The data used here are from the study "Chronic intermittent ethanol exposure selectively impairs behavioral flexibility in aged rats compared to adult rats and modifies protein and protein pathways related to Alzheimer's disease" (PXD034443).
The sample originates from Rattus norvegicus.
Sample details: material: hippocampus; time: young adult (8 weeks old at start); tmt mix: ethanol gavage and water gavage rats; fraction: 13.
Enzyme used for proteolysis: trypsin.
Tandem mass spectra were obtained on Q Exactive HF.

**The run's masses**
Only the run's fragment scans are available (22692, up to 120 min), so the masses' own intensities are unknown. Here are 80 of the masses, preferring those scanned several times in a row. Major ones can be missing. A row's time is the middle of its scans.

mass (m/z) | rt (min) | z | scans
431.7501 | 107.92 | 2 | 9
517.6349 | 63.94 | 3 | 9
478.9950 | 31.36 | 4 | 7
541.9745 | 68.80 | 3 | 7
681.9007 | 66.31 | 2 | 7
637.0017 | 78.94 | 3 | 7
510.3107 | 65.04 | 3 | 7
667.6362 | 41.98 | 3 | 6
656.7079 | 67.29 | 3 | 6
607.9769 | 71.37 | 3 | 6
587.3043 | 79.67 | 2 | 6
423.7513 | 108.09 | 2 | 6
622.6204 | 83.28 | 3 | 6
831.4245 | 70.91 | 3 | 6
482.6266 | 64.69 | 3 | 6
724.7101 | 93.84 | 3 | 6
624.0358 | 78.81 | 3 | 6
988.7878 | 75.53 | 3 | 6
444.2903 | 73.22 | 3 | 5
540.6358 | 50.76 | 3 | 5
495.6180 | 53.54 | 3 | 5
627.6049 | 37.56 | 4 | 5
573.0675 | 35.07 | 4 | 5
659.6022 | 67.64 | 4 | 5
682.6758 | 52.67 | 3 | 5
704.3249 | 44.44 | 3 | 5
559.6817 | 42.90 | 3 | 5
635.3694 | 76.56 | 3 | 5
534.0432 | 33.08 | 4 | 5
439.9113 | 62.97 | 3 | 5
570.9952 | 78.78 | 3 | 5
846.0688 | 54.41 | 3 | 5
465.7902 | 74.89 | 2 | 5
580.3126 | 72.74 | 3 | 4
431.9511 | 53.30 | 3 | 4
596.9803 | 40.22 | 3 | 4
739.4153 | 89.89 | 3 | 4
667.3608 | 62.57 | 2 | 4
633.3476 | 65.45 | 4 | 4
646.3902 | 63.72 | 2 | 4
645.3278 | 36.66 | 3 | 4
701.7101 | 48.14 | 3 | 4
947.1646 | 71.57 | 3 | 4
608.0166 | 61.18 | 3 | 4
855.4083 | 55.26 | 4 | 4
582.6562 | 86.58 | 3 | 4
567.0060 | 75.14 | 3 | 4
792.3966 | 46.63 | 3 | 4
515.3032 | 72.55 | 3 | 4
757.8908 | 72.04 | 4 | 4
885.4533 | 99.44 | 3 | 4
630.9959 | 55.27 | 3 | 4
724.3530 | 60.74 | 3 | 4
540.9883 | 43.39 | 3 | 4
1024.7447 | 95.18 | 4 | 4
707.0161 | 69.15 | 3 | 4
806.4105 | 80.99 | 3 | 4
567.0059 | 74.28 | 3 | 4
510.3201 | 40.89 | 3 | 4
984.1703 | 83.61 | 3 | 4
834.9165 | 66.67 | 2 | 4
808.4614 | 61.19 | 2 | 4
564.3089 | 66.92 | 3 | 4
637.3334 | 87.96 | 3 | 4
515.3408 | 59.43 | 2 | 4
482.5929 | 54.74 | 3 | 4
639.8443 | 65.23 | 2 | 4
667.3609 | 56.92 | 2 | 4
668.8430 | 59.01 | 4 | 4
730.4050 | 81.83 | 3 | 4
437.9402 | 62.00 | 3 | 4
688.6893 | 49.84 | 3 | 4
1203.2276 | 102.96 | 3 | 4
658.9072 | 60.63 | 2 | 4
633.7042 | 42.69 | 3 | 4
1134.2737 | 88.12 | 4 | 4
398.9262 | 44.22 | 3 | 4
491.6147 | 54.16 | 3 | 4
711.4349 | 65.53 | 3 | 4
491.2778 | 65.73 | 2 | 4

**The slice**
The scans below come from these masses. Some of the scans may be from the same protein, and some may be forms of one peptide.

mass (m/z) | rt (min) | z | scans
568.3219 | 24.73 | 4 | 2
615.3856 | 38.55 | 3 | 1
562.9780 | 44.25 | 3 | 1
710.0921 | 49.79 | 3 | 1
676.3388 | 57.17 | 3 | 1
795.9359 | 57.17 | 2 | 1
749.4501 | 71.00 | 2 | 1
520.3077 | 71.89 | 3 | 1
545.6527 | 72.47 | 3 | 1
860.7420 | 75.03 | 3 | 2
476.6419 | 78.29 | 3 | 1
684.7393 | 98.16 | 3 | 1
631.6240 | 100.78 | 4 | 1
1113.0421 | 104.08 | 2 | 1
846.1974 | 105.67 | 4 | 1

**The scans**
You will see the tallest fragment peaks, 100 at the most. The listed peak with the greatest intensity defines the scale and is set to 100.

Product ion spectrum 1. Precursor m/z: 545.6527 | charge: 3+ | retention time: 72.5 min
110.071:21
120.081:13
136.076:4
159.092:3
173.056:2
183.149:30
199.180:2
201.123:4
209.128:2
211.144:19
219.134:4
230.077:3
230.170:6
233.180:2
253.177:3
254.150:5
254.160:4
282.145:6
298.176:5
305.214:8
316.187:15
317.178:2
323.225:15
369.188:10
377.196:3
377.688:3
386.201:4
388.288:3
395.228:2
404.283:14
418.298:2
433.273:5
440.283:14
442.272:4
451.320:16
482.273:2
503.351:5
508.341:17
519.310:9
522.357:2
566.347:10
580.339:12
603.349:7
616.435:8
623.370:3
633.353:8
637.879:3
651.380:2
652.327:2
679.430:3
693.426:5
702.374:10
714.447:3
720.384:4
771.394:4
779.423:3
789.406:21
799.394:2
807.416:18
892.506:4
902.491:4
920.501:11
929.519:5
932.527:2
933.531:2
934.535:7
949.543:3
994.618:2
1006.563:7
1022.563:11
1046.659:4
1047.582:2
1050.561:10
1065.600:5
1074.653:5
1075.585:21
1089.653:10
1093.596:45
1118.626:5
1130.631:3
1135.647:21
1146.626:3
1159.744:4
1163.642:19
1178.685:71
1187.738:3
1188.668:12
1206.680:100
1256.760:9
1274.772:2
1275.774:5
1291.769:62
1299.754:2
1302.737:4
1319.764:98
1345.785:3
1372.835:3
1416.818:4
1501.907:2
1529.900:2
Likeliest peptide: [TMTpro]-RPDLYGSLLPLS (confidence 0.99)
From: Deaminated glutathione amidase (Nit1, Q7TQ94)
Fragment assignments: 1206.680 -> b8; 1319.764 -> b9; 1178.685 -> a8; 1291.769 -> a9; 1093.596 -> b7; 1075.585 -> b7-H2O; 316.187 -> y3; 1188.668 -> b8-H2O; 305.214 -> intact tag; 1006.563 -> b6; 298.176 -> y3-H2O; 1065.600 -> a7; 201.123 -> y2-H2O; 1416.818 -> b10; 1302.737 -> b9-NH3; 136.076 -> immonium Y; 219.134 -> y2; 949.543 -> b5; 651.380 -> b9-H2O++; 1529.900 -> b11; 1501.907 -> a11

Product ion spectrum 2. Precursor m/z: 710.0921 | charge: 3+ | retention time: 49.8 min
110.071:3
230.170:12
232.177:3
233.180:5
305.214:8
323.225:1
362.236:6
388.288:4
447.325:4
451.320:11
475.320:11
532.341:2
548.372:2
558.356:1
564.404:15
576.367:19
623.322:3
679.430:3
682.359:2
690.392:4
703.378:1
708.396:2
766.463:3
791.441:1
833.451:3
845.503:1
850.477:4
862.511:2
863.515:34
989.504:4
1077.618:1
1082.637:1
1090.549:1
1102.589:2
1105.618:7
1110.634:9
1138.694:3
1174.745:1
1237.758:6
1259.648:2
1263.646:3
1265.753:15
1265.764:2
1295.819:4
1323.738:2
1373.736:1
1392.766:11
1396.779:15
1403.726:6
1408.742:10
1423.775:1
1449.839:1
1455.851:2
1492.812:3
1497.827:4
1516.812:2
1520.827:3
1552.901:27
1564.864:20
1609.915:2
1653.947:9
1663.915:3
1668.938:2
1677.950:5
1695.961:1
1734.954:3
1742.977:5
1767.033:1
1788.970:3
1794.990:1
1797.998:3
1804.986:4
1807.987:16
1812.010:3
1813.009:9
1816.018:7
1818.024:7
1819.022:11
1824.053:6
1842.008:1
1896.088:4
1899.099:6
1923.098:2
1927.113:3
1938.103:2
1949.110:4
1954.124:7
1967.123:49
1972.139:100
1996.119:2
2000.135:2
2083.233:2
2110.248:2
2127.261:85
Likeliest peptide: [TMTpro]-GITPC[Carbamidomethyl]K[TMTpro]PSDIK[TMTpro] (confidence 0.99)
From: Dihydroxyacetone phosphate acyltransferase (Gnpat, Q9ES71)
Fragment assignments: 863.515 -> y5; 1552.901 -> y8; 1564.864 -> b9; 576.367 -> b3; 564.404 -> y2; 1265.753 -> b6; 451.320 -> y1; 475.320 -> b2; 1653.947 -> y9; 305.214 -> intact tag; 1237.758 -> a6; 362.236 -> b1; 1677.950 -> b10; 989.504 -> internal PC[Carbamidomethyl]K[TMTpro]PSD; 447.325 -> a2; 690.392 -> internal PC[Carbamidomethyl]K[TMTpro]; 1295.819 -> y6; 833.451 -> b5; 679.430 -> y3; 766.463 -> y4; 1455.851 -> y7; 548.372 -> a3; 791.441 -> internal TPC[Carbamidomethyl]K[TMTpro]; 1767.033 -> y10; 1449.839 -> b8; 845.503 -> y5-H2O; 558.356 -> b3-H2O

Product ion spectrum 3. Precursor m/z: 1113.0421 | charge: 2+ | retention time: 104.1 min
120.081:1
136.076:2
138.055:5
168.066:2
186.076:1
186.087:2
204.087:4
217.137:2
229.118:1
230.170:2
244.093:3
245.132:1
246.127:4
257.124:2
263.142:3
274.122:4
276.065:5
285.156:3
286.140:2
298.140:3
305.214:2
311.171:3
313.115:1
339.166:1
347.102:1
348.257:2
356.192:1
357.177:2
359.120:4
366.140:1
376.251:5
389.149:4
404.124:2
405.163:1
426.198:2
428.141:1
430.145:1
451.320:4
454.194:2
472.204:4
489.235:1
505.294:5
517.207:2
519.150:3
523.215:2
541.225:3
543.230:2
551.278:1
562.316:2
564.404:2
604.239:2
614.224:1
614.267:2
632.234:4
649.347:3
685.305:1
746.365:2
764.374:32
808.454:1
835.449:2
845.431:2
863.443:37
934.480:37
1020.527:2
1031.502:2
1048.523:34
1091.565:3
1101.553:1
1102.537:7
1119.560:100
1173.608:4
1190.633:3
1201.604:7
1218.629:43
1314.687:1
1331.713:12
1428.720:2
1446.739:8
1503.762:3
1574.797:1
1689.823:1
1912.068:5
Likeliest peptide: [TMTpro]-AEGSDVANAVLDGADC[Carbamidomethyl]IML (confidence 0.99)
From: Pyruvate kinase PKM (Pkm, P11980)
Fragment assignments: 1119.560 -> b9; 1218.629 -> b10; 863.443 -> b6; 934.480 -> b7; 1048.523 -> b8; 764.374 -> b5; 1331.713 -> b11; 1446.739 -> b12; 1201.604 -> b10-NH3; 1102.537 -> b9-NH3; 276.065 -> internal DC[Carbamidomethyl]; 376.251 -> b1; 505.294 -> b2; 246.127 -> internal C[Carbamidomethyl]I-CO; 359.120 -> internal DGAD; 389.149 -> internal DC[Carbamidomethyl]I; 274.122 -> internal C[Carbamidomethyl]I; 1190.633 -> a10; 244.093 -> internal DGA; 1091.565 -> a9; 263.142 -> y2; 1503.762 -> b13; 649.347 -> b4; 285.156 -> internal VAN; 1031.502 -> b8-NH3; 186.087 -> internal AN; 835.449 -> a6; 305.214 -> intact tag; 562.316 -> b3; 1020.527 -> a8; 746.365 -> b5-H2O; 1428.720 -> b12-H2O; 357.177 -> internal LDGA; 845.431 -> b6-H2O; 286.140 -> internal DVA; 348.257 -> a1; 404.124 -> internal GADC[Carbamidomethyl]; 257.124 -> internal ANA; 1689.823 -> b15; 1314.687 -> b11-NH3; 245.132 -> y2-H2O; 1574.797 -> b14; 1101.553 -> b9-H2O; 356.192 -> internal VANA; 347.102 -> internal ADC[Carbamidomethyl]; 405.163 -> internal C[Carbamidomethyl]IM; 229.118 -> internal LD

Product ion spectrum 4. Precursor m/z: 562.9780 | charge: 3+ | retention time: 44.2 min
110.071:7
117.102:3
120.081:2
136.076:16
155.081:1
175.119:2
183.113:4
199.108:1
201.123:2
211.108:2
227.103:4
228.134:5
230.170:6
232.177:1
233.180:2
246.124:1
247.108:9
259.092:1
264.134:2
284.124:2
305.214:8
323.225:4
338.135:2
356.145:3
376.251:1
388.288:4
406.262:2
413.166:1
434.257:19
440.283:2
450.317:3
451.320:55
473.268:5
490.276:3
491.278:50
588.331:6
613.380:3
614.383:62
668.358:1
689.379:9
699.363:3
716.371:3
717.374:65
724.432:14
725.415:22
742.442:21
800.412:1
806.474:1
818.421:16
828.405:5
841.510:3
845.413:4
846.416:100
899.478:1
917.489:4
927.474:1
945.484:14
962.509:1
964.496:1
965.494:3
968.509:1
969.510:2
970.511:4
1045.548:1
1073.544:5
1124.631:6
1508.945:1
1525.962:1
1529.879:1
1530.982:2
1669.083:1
Likeliest peptide: [TMTpro]-EGPEEVQYK[TMTpro] (confidence 0.99)
From: Focadhesin (Focad, F1LU27)
Fragment assignments: 846.416 -> b5; 717.374 -> b4; 614.383 -> y2; 451.320 -> y1; 491.278 -> b2; 725.415 -> y3-NH3; 742.442 -> y3; 434.257 -> b1; 136.076 -> immonium Y; 818.421 -> a5; 945.484 -> b6; 724.432 -> y3-H2O; 689.379 -> a4; 305.214 -> intact tag; 588.331 -> b3; 473.268 -> b2-H2O; 828.405 -> b5-H2O; 1073.544 -> b7; 228.134 -> internal VQ; 917.489 -> a6; 227.103 -> internal PE; 699.363 -> b4-H2O; 841.510 -> y4; 356.145 -> internal PEE; 338.135 -> internal PEE-H2O; 284.124 -> internal GPE; 406.262 -> a1; 199.108 -> internal PE-CO; 927.474 -> b6-H2O; 1045.548 -> a7; 155.081 -> internal GP; 413.166 -> internal GPEE; 259.092 -> internal EE

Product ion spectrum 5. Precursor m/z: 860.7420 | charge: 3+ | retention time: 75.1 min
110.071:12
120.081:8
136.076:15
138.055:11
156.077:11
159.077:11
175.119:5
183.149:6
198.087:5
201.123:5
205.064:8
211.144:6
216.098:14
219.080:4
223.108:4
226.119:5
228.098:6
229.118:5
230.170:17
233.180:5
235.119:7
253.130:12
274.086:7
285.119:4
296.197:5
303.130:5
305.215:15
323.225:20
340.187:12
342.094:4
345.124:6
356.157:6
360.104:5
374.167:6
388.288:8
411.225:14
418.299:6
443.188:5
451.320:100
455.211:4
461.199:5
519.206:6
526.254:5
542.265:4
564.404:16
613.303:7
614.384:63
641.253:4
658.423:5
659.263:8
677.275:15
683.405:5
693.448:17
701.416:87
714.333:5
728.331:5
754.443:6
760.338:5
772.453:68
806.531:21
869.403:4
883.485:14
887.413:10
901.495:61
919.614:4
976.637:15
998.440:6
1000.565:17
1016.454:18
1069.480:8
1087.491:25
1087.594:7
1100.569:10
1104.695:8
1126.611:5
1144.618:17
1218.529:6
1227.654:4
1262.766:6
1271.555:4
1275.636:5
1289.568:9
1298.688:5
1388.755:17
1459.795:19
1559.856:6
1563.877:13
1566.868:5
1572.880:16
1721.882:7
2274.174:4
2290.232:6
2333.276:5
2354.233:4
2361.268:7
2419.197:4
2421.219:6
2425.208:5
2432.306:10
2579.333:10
Likeliest peptide: ASSQSTDPLEAMAM[Oxidation]GSVEASYK[TMTpro] (confidence 0.98)
From: Pyruvate kinase PKM (Pkm, P11980)
Fragment assignments: 451.320 -> y1; 701.416 -> y3; 772.453 -> y4; 614.384 -> y2; 901.495 -> y5; 1087.491 -> b11; 1016.454 -> b10; 1000.565 -> y6; 1144.618 -> y8; 136.076 -> immonium Y; 677.275 -> b7; 305.215 -> intact tag; 216.098 -> internal SQ; 883.485 -> y5-H2O; 411.225 -> internal PLEA; 340.187 -> internal PLE; 159.077 -> b2; 887.413 -> b9; 1289.568 -> b13; 1069.480 -> b11-H2O; 205.064 -> internal M[Oxidation]G; 659.263 -> b7-H2O; 1087.594 -> y7; 613.303 -> internal PLEAMA; 1218.529 -> b12; 183.149 -> internal PL-CO; 374.167 -> b4; 754.443 -> y4-H2O; 211.144 -> internal PL; 228.098 -> b3-H2O; 356.157 -> b4-H2O; 998.440 -> b10-H2O; 683.405 -> y3-H2O; 229.118 -> internal VE; 461.199 -> b5; 303.130 -> internal SSQ; 1126.611 -> y8-H2O; 443.188 -> b5-H2O; 201.123 -> internal VE-CO; 198.087 -> internal SQ-H2O; 1298.688 -> y10-CH4SO; 1271.555 -> b13-H2O; 542.265 -> internal PLEAM; 285.119 -> internal SSQ-H2O; 219.080 -> internal AM[Oxidation]; 1227.654 -> y9-CH4SO; 455.211 -> internal DPLE; 869.403 -> b9-H2O

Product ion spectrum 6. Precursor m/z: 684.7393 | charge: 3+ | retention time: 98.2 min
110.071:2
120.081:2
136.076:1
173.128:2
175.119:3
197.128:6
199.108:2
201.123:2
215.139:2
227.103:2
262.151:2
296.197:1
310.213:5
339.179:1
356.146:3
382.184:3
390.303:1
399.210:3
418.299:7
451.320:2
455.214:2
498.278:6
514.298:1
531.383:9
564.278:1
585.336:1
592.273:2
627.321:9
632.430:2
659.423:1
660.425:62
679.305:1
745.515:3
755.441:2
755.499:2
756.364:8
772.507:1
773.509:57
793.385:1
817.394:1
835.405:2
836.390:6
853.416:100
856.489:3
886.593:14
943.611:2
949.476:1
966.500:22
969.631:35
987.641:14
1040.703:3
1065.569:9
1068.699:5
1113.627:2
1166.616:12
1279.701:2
Likeliest peptide: [TMTpro]-LLEILTVLPEEVHSR (confidence 0.99)
From: Transportin 3 (Tnpo3, D4AAM0)
Fragment assignments: 853.416 -> y7; 660.425 -> b3; 773.509 -> b4; 969.631 -> b6-H2O; 966.500 -> y8; 886.593 -> b5; 987.641 -> b6; 1166.616 -> y10; 1065.569 -> y9; 627.321 -> y5; 531.383 -> b2; 756.364 -> y6; 418.299 -> b1; 498.278 -> y4; 197.128 -> internal LT-H2O; 836.390 -> y7-NH3; 310.213 -> internal VLP; 1068.699 -> b7-H2O; 175.119 -> y1; 399.210 -> y3; 745.515 -> a4; 382.184 -> y3-NH3; 356.146 -> internal PEE; 173.128 -> internal TV-CO; 1279.701 -> y11; 835.405 -> y7-H2O; 227.103 -> internal PE; 201.123 -> internal TV; 632.430 -> a3; 262.151 -> y2; 592.273 -> internal PEEVH; 215.139 -> internal LT; 199.108 -> internal PE-CO; 110.071 -> immonium H; 455.214 -> internal PEEV; 755.499 -> b4-H2O; 949.476 -> y8-NH3; 390.303 -> a1; 679.305 -> internal PEEVHS

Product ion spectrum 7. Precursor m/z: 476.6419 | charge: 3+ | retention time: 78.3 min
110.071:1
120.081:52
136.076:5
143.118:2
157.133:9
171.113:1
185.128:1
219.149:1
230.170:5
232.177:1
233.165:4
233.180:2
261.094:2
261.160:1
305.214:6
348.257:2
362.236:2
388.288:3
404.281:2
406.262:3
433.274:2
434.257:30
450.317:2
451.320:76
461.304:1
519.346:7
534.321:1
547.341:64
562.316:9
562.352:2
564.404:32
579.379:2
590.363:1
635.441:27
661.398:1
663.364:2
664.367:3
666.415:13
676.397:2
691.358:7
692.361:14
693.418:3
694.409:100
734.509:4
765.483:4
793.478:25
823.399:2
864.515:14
Likeliest peptide: [TMTpro]-EIFVAIK[TMTpro] (confidence 0.99)
From: receptor protein-tyrosine kinase (Ephb2, F1MAJ0)
Fragment assignments: 694.409 -> b3; 451.320 -> y1; 547.341 -> b2; 120.081 -> immonium F; 564.404 -> y2; 434.257 -> b1; 635.441 -> y3; 793.478 -> b4; 864.515 -> b5; 666.415 -> a3; 157.133 -> internal AI-CO; 519.346 -> a2; 305.214 -> intact tag; 765.483 -> a4; 734.509 -> y4; 233.165 -> internal IF-CO; 406.262 -> a1; 676.397 -> b3-H2O; 143.118 -> internal VA-CO; 171.113 -> internal VA; 261.160 -> internal IF; 185.128 -> internal AI

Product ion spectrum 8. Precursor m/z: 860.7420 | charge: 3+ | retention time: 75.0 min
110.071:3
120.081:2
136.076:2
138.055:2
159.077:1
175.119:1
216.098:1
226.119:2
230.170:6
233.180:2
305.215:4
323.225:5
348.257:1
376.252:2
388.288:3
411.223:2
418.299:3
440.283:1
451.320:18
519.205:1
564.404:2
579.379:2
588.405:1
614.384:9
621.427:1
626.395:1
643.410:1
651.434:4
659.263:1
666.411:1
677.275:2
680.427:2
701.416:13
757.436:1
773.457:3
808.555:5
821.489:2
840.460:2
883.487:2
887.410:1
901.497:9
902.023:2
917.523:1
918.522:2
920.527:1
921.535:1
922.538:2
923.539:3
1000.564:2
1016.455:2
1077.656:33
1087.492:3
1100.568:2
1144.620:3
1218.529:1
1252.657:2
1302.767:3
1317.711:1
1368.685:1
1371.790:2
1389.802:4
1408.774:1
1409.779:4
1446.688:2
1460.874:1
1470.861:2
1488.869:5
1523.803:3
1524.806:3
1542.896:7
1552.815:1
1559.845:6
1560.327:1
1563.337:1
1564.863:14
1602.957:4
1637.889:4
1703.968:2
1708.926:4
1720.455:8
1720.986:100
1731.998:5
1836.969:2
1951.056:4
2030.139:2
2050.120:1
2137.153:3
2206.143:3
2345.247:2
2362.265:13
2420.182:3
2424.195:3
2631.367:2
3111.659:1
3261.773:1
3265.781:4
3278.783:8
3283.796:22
The same precursor as scan 5 and at about the same time. The peaks in common include scan 5's b11, b12, y1, y2, y3, y5, y6 and y8.
Likeliest peptide: ASSQSTDPLEAMAM[Oxidation]GSVEASYK[TMTpro] (confidence 0.90) or ASSQSTDPLEAM[Oxidation]AMGSVEASYK[TMTpro] (confidence 0.05)
From: Pyruvate kinase PKM (Pkm, P11980)
Fragment assignments (top candidate): 451.320 -> y1; 701.416 -> y3; 901.497 -> y5; 614.384 -> y2; 305.215 -> intact tag; 1087.492 -> b11; 1144.620 -> y8; 136.076 -> immonium Y; 677.275 -> b7; 1000.564 -> y6; 1016.455 -> b10; 883.487 -> y5-H2O; 1218.529 -> b12; 887.410 -> b9; 659.263 -> b7-H2O; 159.077 -> b2

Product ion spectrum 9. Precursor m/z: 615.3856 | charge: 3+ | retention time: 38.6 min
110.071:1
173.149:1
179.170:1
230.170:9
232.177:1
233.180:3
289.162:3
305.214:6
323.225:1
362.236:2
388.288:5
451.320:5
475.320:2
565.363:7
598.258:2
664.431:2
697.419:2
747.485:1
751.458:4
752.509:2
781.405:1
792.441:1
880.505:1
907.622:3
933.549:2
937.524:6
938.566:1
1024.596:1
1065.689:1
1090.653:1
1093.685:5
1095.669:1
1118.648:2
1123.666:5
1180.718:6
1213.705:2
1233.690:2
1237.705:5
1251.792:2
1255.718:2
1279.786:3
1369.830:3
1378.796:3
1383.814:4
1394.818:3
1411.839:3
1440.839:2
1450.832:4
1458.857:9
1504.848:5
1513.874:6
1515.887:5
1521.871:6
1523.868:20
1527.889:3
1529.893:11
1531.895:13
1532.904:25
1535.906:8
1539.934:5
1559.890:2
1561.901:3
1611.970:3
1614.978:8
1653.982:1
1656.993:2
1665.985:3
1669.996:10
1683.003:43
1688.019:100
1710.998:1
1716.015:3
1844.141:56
Likeliest peptide: [TMTpro]-GLK[TMTpro]GESVNK[TMTpro] (confidence 0.90)
From: Aldehyde dehydrogenase family 3 member A2 (Aldh3a2, P30839)
Fragment assignments: 1844.141 -> parent; 565.363 -> y2; 1180.718 -> b6; 305.214 -> intact tag; 937.524 -> y6; 451.320 -> y1; 1093.685 -> b5; 751.458 -> y4; 1279.786 -> b7; 907.622 -> b3; 1369.830 -> y7; 475.320 -> b2; 1251.792 -> a7; 362.236 -> b1; 697.419 -> b8++; 664.431 -> y3; 880.505 -> y5; 1065.689 -> a5

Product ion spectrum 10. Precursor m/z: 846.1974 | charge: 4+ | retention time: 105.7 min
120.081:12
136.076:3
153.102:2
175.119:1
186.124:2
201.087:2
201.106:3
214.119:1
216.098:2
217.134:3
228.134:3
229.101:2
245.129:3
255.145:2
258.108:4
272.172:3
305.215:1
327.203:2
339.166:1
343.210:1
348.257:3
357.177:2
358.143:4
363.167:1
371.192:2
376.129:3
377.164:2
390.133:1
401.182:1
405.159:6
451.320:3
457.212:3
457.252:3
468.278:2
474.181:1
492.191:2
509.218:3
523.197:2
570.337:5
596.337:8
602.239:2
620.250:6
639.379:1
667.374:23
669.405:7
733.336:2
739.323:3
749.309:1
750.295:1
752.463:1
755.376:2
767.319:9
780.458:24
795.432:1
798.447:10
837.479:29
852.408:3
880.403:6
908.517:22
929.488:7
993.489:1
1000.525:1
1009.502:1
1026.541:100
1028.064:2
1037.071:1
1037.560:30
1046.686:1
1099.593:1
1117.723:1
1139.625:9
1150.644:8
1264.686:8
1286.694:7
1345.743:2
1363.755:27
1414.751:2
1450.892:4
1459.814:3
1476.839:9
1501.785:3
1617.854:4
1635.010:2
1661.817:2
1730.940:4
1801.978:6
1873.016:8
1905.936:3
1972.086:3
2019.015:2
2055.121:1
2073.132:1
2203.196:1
Likeliest peptide: [TMTpro]-YQALGAELNVLPFC[Carbamidomethyl]SQFIPMEVINAPR (confidence 0.99)
From: Cytosolic 10-formyltetrahydrofolate dehydrogenase (Aldh1l1, P28037)
Fragment assignments: 1026.541 -> y9; 1037.560 -> b7; 837.479 -> b5; 1363.755 -> b10; 780.458 -> b4; 667.374 -> b3; 908.517 -> b6; 120.081 -> immonium F; 798.447 -> y7; 1139.625 -> y10; 767.319 -> internal PFC[Carbamidomethyl]SQF; 1476.839 -> b11; 1150.644 -> b8; 596.337 -> b2; 1264.686 -> b9; 929.488 -> y8; 1286.694 -> y11; 669.405 -> y6; 405.159 -> internal PFC[Carbamidomethyl]; 620.250 -> internal PFC[Carbamidomethyl]SQ; 570.337 -> y5; 258.108 -> internal GAE; 358.143 -> internal PME; 201.106 -> internal PM-CO; 457.252 -> y4; 1501.785 -> y13; 1459.814 -> b11-NH3; 272.172 -> y2; 1905.936 -> y16; 245.129 -> internal PF; 376.129 -> internal C[Carbamidomethyl]SQ; 217.134 -> internal PF-CO; 228.134 -> internal LN; 136.076 -> immonium Y; 457.212 -> internal PMEV; 201.087 -> internal AE; 229.101 -> internal PM; 327.203 -> internal LNV; 468.278 -> b1; 492.191 -> internal PFC[Carbamidomethyl]S; 1414.751 -> y12; 371.192 -> internal LGAE; 2019.015 -> y17; 255.145 -> y2-NH3; 357.177 -> internal ELN; 186.124 -> internal NV-CO; 1661.817 -> y14; 216.098 -> internal SQ; 523.197 -> internal FC[Carbamidomethyl]SQ; 1345.743 -> b10-H2O; 343.210 -> y3; 339.166 -> internal ELN-H2O; 214.119 -> internal NV; 363.167 -> internal SQF; 175.119 -> y1; 305.215 -> intact tag; 752.463 -> a4; 639.379 -> a3

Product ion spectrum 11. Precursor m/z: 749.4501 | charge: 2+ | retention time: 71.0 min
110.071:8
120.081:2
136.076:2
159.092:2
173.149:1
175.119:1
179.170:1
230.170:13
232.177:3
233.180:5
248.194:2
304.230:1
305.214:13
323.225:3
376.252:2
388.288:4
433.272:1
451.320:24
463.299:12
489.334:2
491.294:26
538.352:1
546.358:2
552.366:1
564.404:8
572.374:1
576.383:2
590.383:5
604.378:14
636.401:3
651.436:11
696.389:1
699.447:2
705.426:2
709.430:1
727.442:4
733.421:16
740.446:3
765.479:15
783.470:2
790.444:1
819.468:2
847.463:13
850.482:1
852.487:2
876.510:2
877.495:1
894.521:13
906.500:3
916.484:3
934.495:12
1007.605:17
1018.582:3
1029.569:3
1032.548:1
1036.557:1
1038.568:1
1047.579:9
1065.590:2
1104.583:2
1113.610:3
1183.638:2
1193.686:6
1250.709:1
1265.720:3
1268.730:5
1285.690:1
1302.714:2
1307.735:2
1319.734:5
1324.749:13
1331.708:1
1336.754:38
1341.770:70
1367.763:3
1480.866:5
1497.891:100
Likeliest peptide: [TMTpro]-WLENSLK[TMTpro] (confidence 0.99)
From: Transportin 3 (Tnpo3, D4AAM0)
Fragment assignments: 1497.891 -> parent; 491.294 -> b1; 451.320 -> y1; 1007.605 -> y6; 733.421 -> b3; 765.479 -> y4; 604.378 -> b2; 305.214 -> intact tag; 894.521 -> y5; 847.463 -> b4; 463.299 -> a1; 934.495 -> b5; 651.436 -> y3; 1047.579 -> b6; 564.404 -> y2; 1029.569 -> b6-H2O; 916.484 -> b5-H2O; 906.500 -> a5; 740.446 -> parent-H2O++; 576.383 -> a2; 876.510 -> y5-H2O; 705.426 -> a3; 819.468 -> a4; 159.092 -> immonium W; 877.495 -> y5-NH3

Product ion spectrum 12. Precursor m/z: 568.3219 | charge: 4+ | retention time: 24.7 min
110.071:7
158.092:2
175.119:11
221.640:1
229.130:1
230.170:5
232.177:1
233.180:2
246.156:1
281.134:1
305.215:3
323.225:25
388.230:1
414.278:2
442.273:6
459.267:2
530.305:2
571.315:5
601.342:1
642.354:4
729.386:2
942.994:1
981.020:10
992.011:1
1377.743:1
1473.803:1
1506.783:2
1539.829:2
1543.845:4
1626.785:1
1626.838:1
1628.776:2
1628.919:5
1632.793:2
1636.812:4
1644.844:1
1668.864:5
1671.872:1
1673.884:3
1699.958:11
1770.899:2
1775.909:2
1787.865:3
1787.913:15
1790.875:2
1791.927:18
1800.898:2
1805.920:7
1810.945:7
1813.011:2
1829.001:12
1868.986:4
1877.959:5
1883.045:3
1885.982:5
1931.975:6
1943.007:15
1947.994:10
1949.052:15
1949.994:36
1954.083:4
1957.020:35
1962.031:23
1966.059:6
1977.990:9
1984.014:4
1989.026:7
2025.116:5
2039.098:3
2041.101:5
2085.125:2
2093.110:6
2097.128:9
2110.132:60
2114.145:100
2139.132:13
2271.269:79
Likeliest peptide: no peptide assigned

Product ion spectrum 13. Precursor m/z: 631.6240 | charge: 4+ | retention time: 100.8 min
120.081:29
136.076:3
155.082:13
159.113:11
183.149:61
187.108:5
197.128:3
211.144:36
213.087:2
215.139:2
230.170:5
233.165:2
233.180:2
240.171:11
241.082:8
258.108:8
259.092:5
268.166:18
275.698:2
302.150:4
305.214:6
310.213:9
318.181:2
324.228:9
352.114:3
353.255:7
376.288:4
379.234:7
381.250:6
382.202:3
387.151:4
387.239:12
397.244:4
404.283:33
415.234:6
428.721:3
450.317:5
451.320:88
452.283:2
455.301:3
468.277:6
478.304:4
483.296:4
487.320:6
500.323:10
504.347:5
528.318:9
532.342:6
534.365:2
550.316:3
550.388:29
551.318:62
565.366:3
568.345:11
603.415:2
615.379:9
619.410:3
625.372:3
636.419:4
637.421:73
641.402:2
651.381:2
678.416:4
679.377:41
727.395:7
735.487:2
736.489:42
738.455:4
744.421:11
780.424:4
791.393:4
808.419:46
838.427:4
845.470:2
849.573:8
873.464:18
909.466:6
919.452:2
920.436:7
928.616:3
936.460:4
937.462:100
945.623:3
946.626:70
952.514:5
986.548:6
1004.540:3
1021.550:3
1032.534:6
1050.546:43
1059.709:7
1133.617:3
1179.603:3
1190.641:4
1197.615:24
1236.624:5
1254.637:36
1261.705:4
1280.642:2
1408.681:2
Likeliest peptide: [TMTpro]-VM[Oxidation]QEEIFGPILPIVSVK[TMTpro] (confidence 0.99)
From: Aldehyde dehydrogenase family 3 member A2 (Aldh3a2, P30839)
Fragment assignments: 937.462 -> b5; 451.320 -> y1; 637.421 -> y3; 946.626 -> y6; 551.318 -> b2; 183.149 -> internal PI-CO; 808.419 -> b4; 1050.546 -> b6; 736.489 -> y4; 679.377 -> b3; 211.144 -> internal PI; 1254.637 -> b8; 404.283 -> b1; 550.388 -> y2; 120.081 -> immonium F; 1197.615 -> b7; 873.464 -> b5-CH4SO; 268.166 -> internal GPI; 155.082 -> internal GP; 159.113 -> internal VS-CO; 744.421 -> b4-CH4SO; 615.379 -> b3-CH4SO; 324.228 -> internal PIL; 310.213 -> internal PIV; 241.082 -> internal EE-H2O; 258.108 -> internal QE; 849.573 -> y5; 1059.709 -> y7; 920.436 -> b5-NH3; 487.320 -> b2-CH4SO; 415.234 -> internal IFGP; 1032.534 -> b6-H2O; 909.466 -> a5; 305.214 -> intact tag; 381.250 -> internal GPIL; 986.548 -> b6-CH4SO; 259.092 -> internal EE; 1236.624 -> b8-H2O; 187.108 -> internal VS; 791.393 -> b4-NH3; 376.288 -> a1; 780.424 -> a4; 387.151 -> internal QEE; 302.150 -> internal FGP; 397.244 -> internal PIVS; 1190.641 -> b8-CH4SO; 1133.617 -> b7-CH4SO; 1179.603 -> b7-H2O; 619.410 -> y3-H2O; 928.616 -> y6-H2O; 919.452 -> b5-H2O; 651.381 -> a3; 534.365 -> internal PILPI; 275.698 -> y2++; 318.181 -> internal IFG

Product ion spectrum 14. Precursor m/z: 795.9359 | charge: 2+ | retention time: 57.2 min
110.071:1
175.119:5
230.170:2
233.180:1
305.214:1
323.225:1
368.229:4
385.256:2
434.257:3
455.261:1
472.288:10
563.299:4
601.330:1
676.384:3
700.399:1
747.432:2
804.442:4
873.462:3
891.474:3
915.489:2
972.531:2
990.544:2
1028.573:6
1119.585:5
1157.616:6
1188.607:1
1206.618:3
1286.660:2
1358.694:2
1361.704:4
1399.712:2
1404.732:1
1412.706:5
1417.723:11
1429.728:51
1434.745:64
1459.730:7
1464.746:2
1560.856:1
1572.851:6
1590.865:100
Likeliest peptide: [TMTpro]-EELQSVESPLR (confidence 0.99)
From: Constitutive coactivator of peroxisome proliferator-activated receptor gamma (Fam120b, A0A0G2K8J8)
Fragment assignments: 1590.865 -> parent; 472.288 -> y4; 1157.616 -> y10; 1028.573 -> y9; 1119.585 -> b7; 175.119 -> y1; 368.229 -> y3-NH3; 563.299 -> b2; 804.442 -> b4; 891.474 -> b5; 676.384 -> b3; 434.257 -> b1; 873.462 -> b5-H2O; 1206.618 -> b8; 915.489 -> y8; 972.531 -> b6-H2O; 990.544 -> b6; 385.256 -> y3; 455.261 -> y4-NH3; 305.214 -> intact tag; 1188.607 -> b8-H2O; 601.330 -> y5; 700.399 -> y6

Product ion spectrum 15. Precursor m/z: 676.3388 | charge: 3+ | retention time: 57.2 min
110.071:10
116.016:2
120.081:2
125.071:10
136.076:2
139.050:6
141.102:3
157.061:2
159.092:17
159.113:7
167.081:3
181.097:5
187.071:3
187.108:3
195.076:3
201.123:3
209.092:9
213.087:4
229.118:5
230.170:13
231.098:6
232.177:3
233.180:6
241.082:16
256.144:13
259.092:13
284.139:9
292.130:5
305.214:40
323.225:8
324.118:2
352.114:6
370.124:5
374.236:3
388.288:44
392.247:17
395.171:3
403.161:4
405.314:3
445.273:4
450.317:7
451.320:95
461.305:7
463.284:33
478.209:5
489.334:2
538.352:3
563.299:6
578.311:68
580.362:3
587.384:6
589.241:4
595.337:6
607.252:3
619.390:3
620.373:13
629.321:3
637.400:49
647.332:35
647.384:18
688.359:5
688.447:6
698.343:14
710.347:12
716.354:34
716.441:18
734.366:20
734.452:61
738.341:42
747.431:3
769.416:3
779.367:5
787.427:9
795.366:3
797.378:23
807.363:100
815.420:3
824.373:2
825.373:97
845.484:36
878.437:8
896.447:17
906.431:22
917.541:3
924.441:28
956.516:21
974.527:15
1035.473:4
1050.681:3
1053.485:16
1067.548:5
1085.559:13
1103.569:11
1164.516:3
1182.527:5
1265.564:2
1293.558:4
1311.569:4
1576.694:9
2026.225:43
Likeliest peptide: none found

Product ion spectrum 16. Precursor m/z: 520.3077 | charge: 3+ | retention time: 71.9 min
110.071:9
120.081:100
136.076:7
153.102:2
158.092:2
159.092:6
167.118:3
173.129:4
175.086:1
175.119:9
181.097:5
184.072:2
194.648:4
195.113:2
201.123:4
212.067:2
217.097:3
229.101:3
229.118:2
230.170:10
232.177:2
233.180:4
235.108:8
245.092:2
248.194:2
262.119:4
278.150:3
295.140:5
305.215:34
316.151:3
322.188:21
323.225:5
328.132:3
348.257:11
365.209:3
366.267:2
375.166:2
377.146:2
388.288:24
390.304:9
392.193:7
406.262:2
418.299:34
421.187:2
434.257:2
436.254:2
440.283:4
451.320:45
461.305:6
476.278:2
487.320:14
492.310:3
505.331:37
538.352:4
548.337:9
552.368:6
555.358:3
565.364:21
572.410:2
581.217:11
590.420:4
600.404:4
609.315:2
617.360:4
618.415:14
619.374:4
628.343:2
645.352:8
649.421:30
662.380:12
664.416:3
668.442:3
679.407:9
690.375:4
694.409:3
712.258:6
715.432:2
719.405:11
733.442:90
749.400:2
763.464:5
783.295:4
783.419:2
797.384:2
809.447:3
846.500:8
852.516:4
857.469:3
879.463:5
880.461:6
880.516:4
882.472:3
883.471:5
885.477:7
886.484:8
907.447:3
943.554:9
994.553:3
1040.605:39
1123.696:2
Likeliest peptide: [TMTpro]-ISLDFNNK[TMTpro] (confidence 0.99)
From: Diacylglycerol kinase (Dgkd, A0ABK0M875)
Fragment assignments: 120.081 -> immonium F; 733.442 -> b4; 451.320 -> y1; 505.331 -> b2; 418.299 -> b1; 305.215 -> intact tag; 565.364 -> y2; 618.415 -> b3; 487.320 -> b2-H2O; 662.380 -> y3-NH3; 390.304 -> a1; 679.407 -> y3; 548.337 -> y2-NH3; 173.129 -> internal SL-CO; 590.420 -> a3; 262.119 -> internal FN; 600.404 -> b3-H2O; 880.516 -> b5; 852.516 -> a5; 201.123 -> internal SL; 809.447 -> y4-NH3; 994.553 -> b6; 316.151 -> internal SLD; 229.118 -> internal LD; 377.146 -> internal DFN; 715.432 -> b4-H2O

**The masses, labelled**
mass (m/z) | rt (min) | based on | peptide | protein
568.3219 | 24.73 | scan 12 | not assigned | -
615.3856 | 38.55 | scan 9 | [TMTpro]-GLK[TMTpro]GESVNK[TMTpro] | Aldh3a2
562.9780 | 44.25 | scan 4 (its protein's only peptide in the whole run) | [TMTpro]-EGPEEVQYK[TMTpro] | Focad (rests on one peptide)
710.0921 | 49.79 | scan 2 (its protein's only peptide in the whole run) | [TMTpro]-GITPC[Carbamidomethyl]K[TMTpro]PSDIK[TMTpro] | Gnpat (rests on one peptide)
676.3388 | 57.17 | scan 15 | not assigned | -
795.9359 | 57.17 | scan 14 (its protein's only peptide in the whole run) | [TMTpro]-EELQSVESPLR | Fam120b (rests on one peptide)
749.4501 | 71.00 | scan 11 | [TMTpro]-WLENSLK[TMTpro] | Tnpo3
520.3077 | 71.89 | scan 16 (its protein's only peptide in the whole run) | [TMTpro]-ISLDFNNK[TMTpro] | Dgkd (rests on one peptide)
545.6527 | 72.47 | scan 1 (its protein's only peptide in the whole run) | [TMTpro]-RPDLYGSLLPLS | Nit1 (rests on one peptide)
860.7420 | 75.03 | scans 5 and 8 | ASSQSTDPLEAMAM[Oxidation]GSVEASYK[TMTpro] | Pkm
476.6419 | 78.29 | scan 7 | [TMTpro]-EIFVAIK[TMTpro] | Ephb2
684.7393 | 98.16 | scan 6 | [TMTpro]-LLEILTVLPEEVHSR | Tnpo3
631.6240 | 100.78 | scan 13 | [TMTpro]-VM[Oxidation]QEEIFGPILPIVSVK[TMTpro] | Aldh3a2
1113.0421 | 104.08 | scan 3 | [TMTpro]-AEGSDVANAVLDGADC[Carbamidomethyl]IML | Pkm
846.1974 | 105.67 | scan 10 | [TMTpro]-YQALGAELNVLPFC[Carbamidomethyl]SQFIPMEVINAPR | Aldh1l1

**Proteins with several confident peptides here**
- Scans 3, 5 and 8: 2 peptides of Pyruvate kinase PKM (Pkm, P11980). These scans cover residues 343-361 and 401-422 of its 531 residues.
- Scans 6 and 11: 2 peptides of Transportin 3 (Tnpo3, D4AAM0). These scans cover residues 143-157 and 871-877 of its 923 residues.
- Scans 9 and 13: 2 peptides of Aldehyde dehydrogenase family 3 member A2 (Aldh3a2, P30839). These scans cover residues 327-343 and 429-437 of its 484 residues.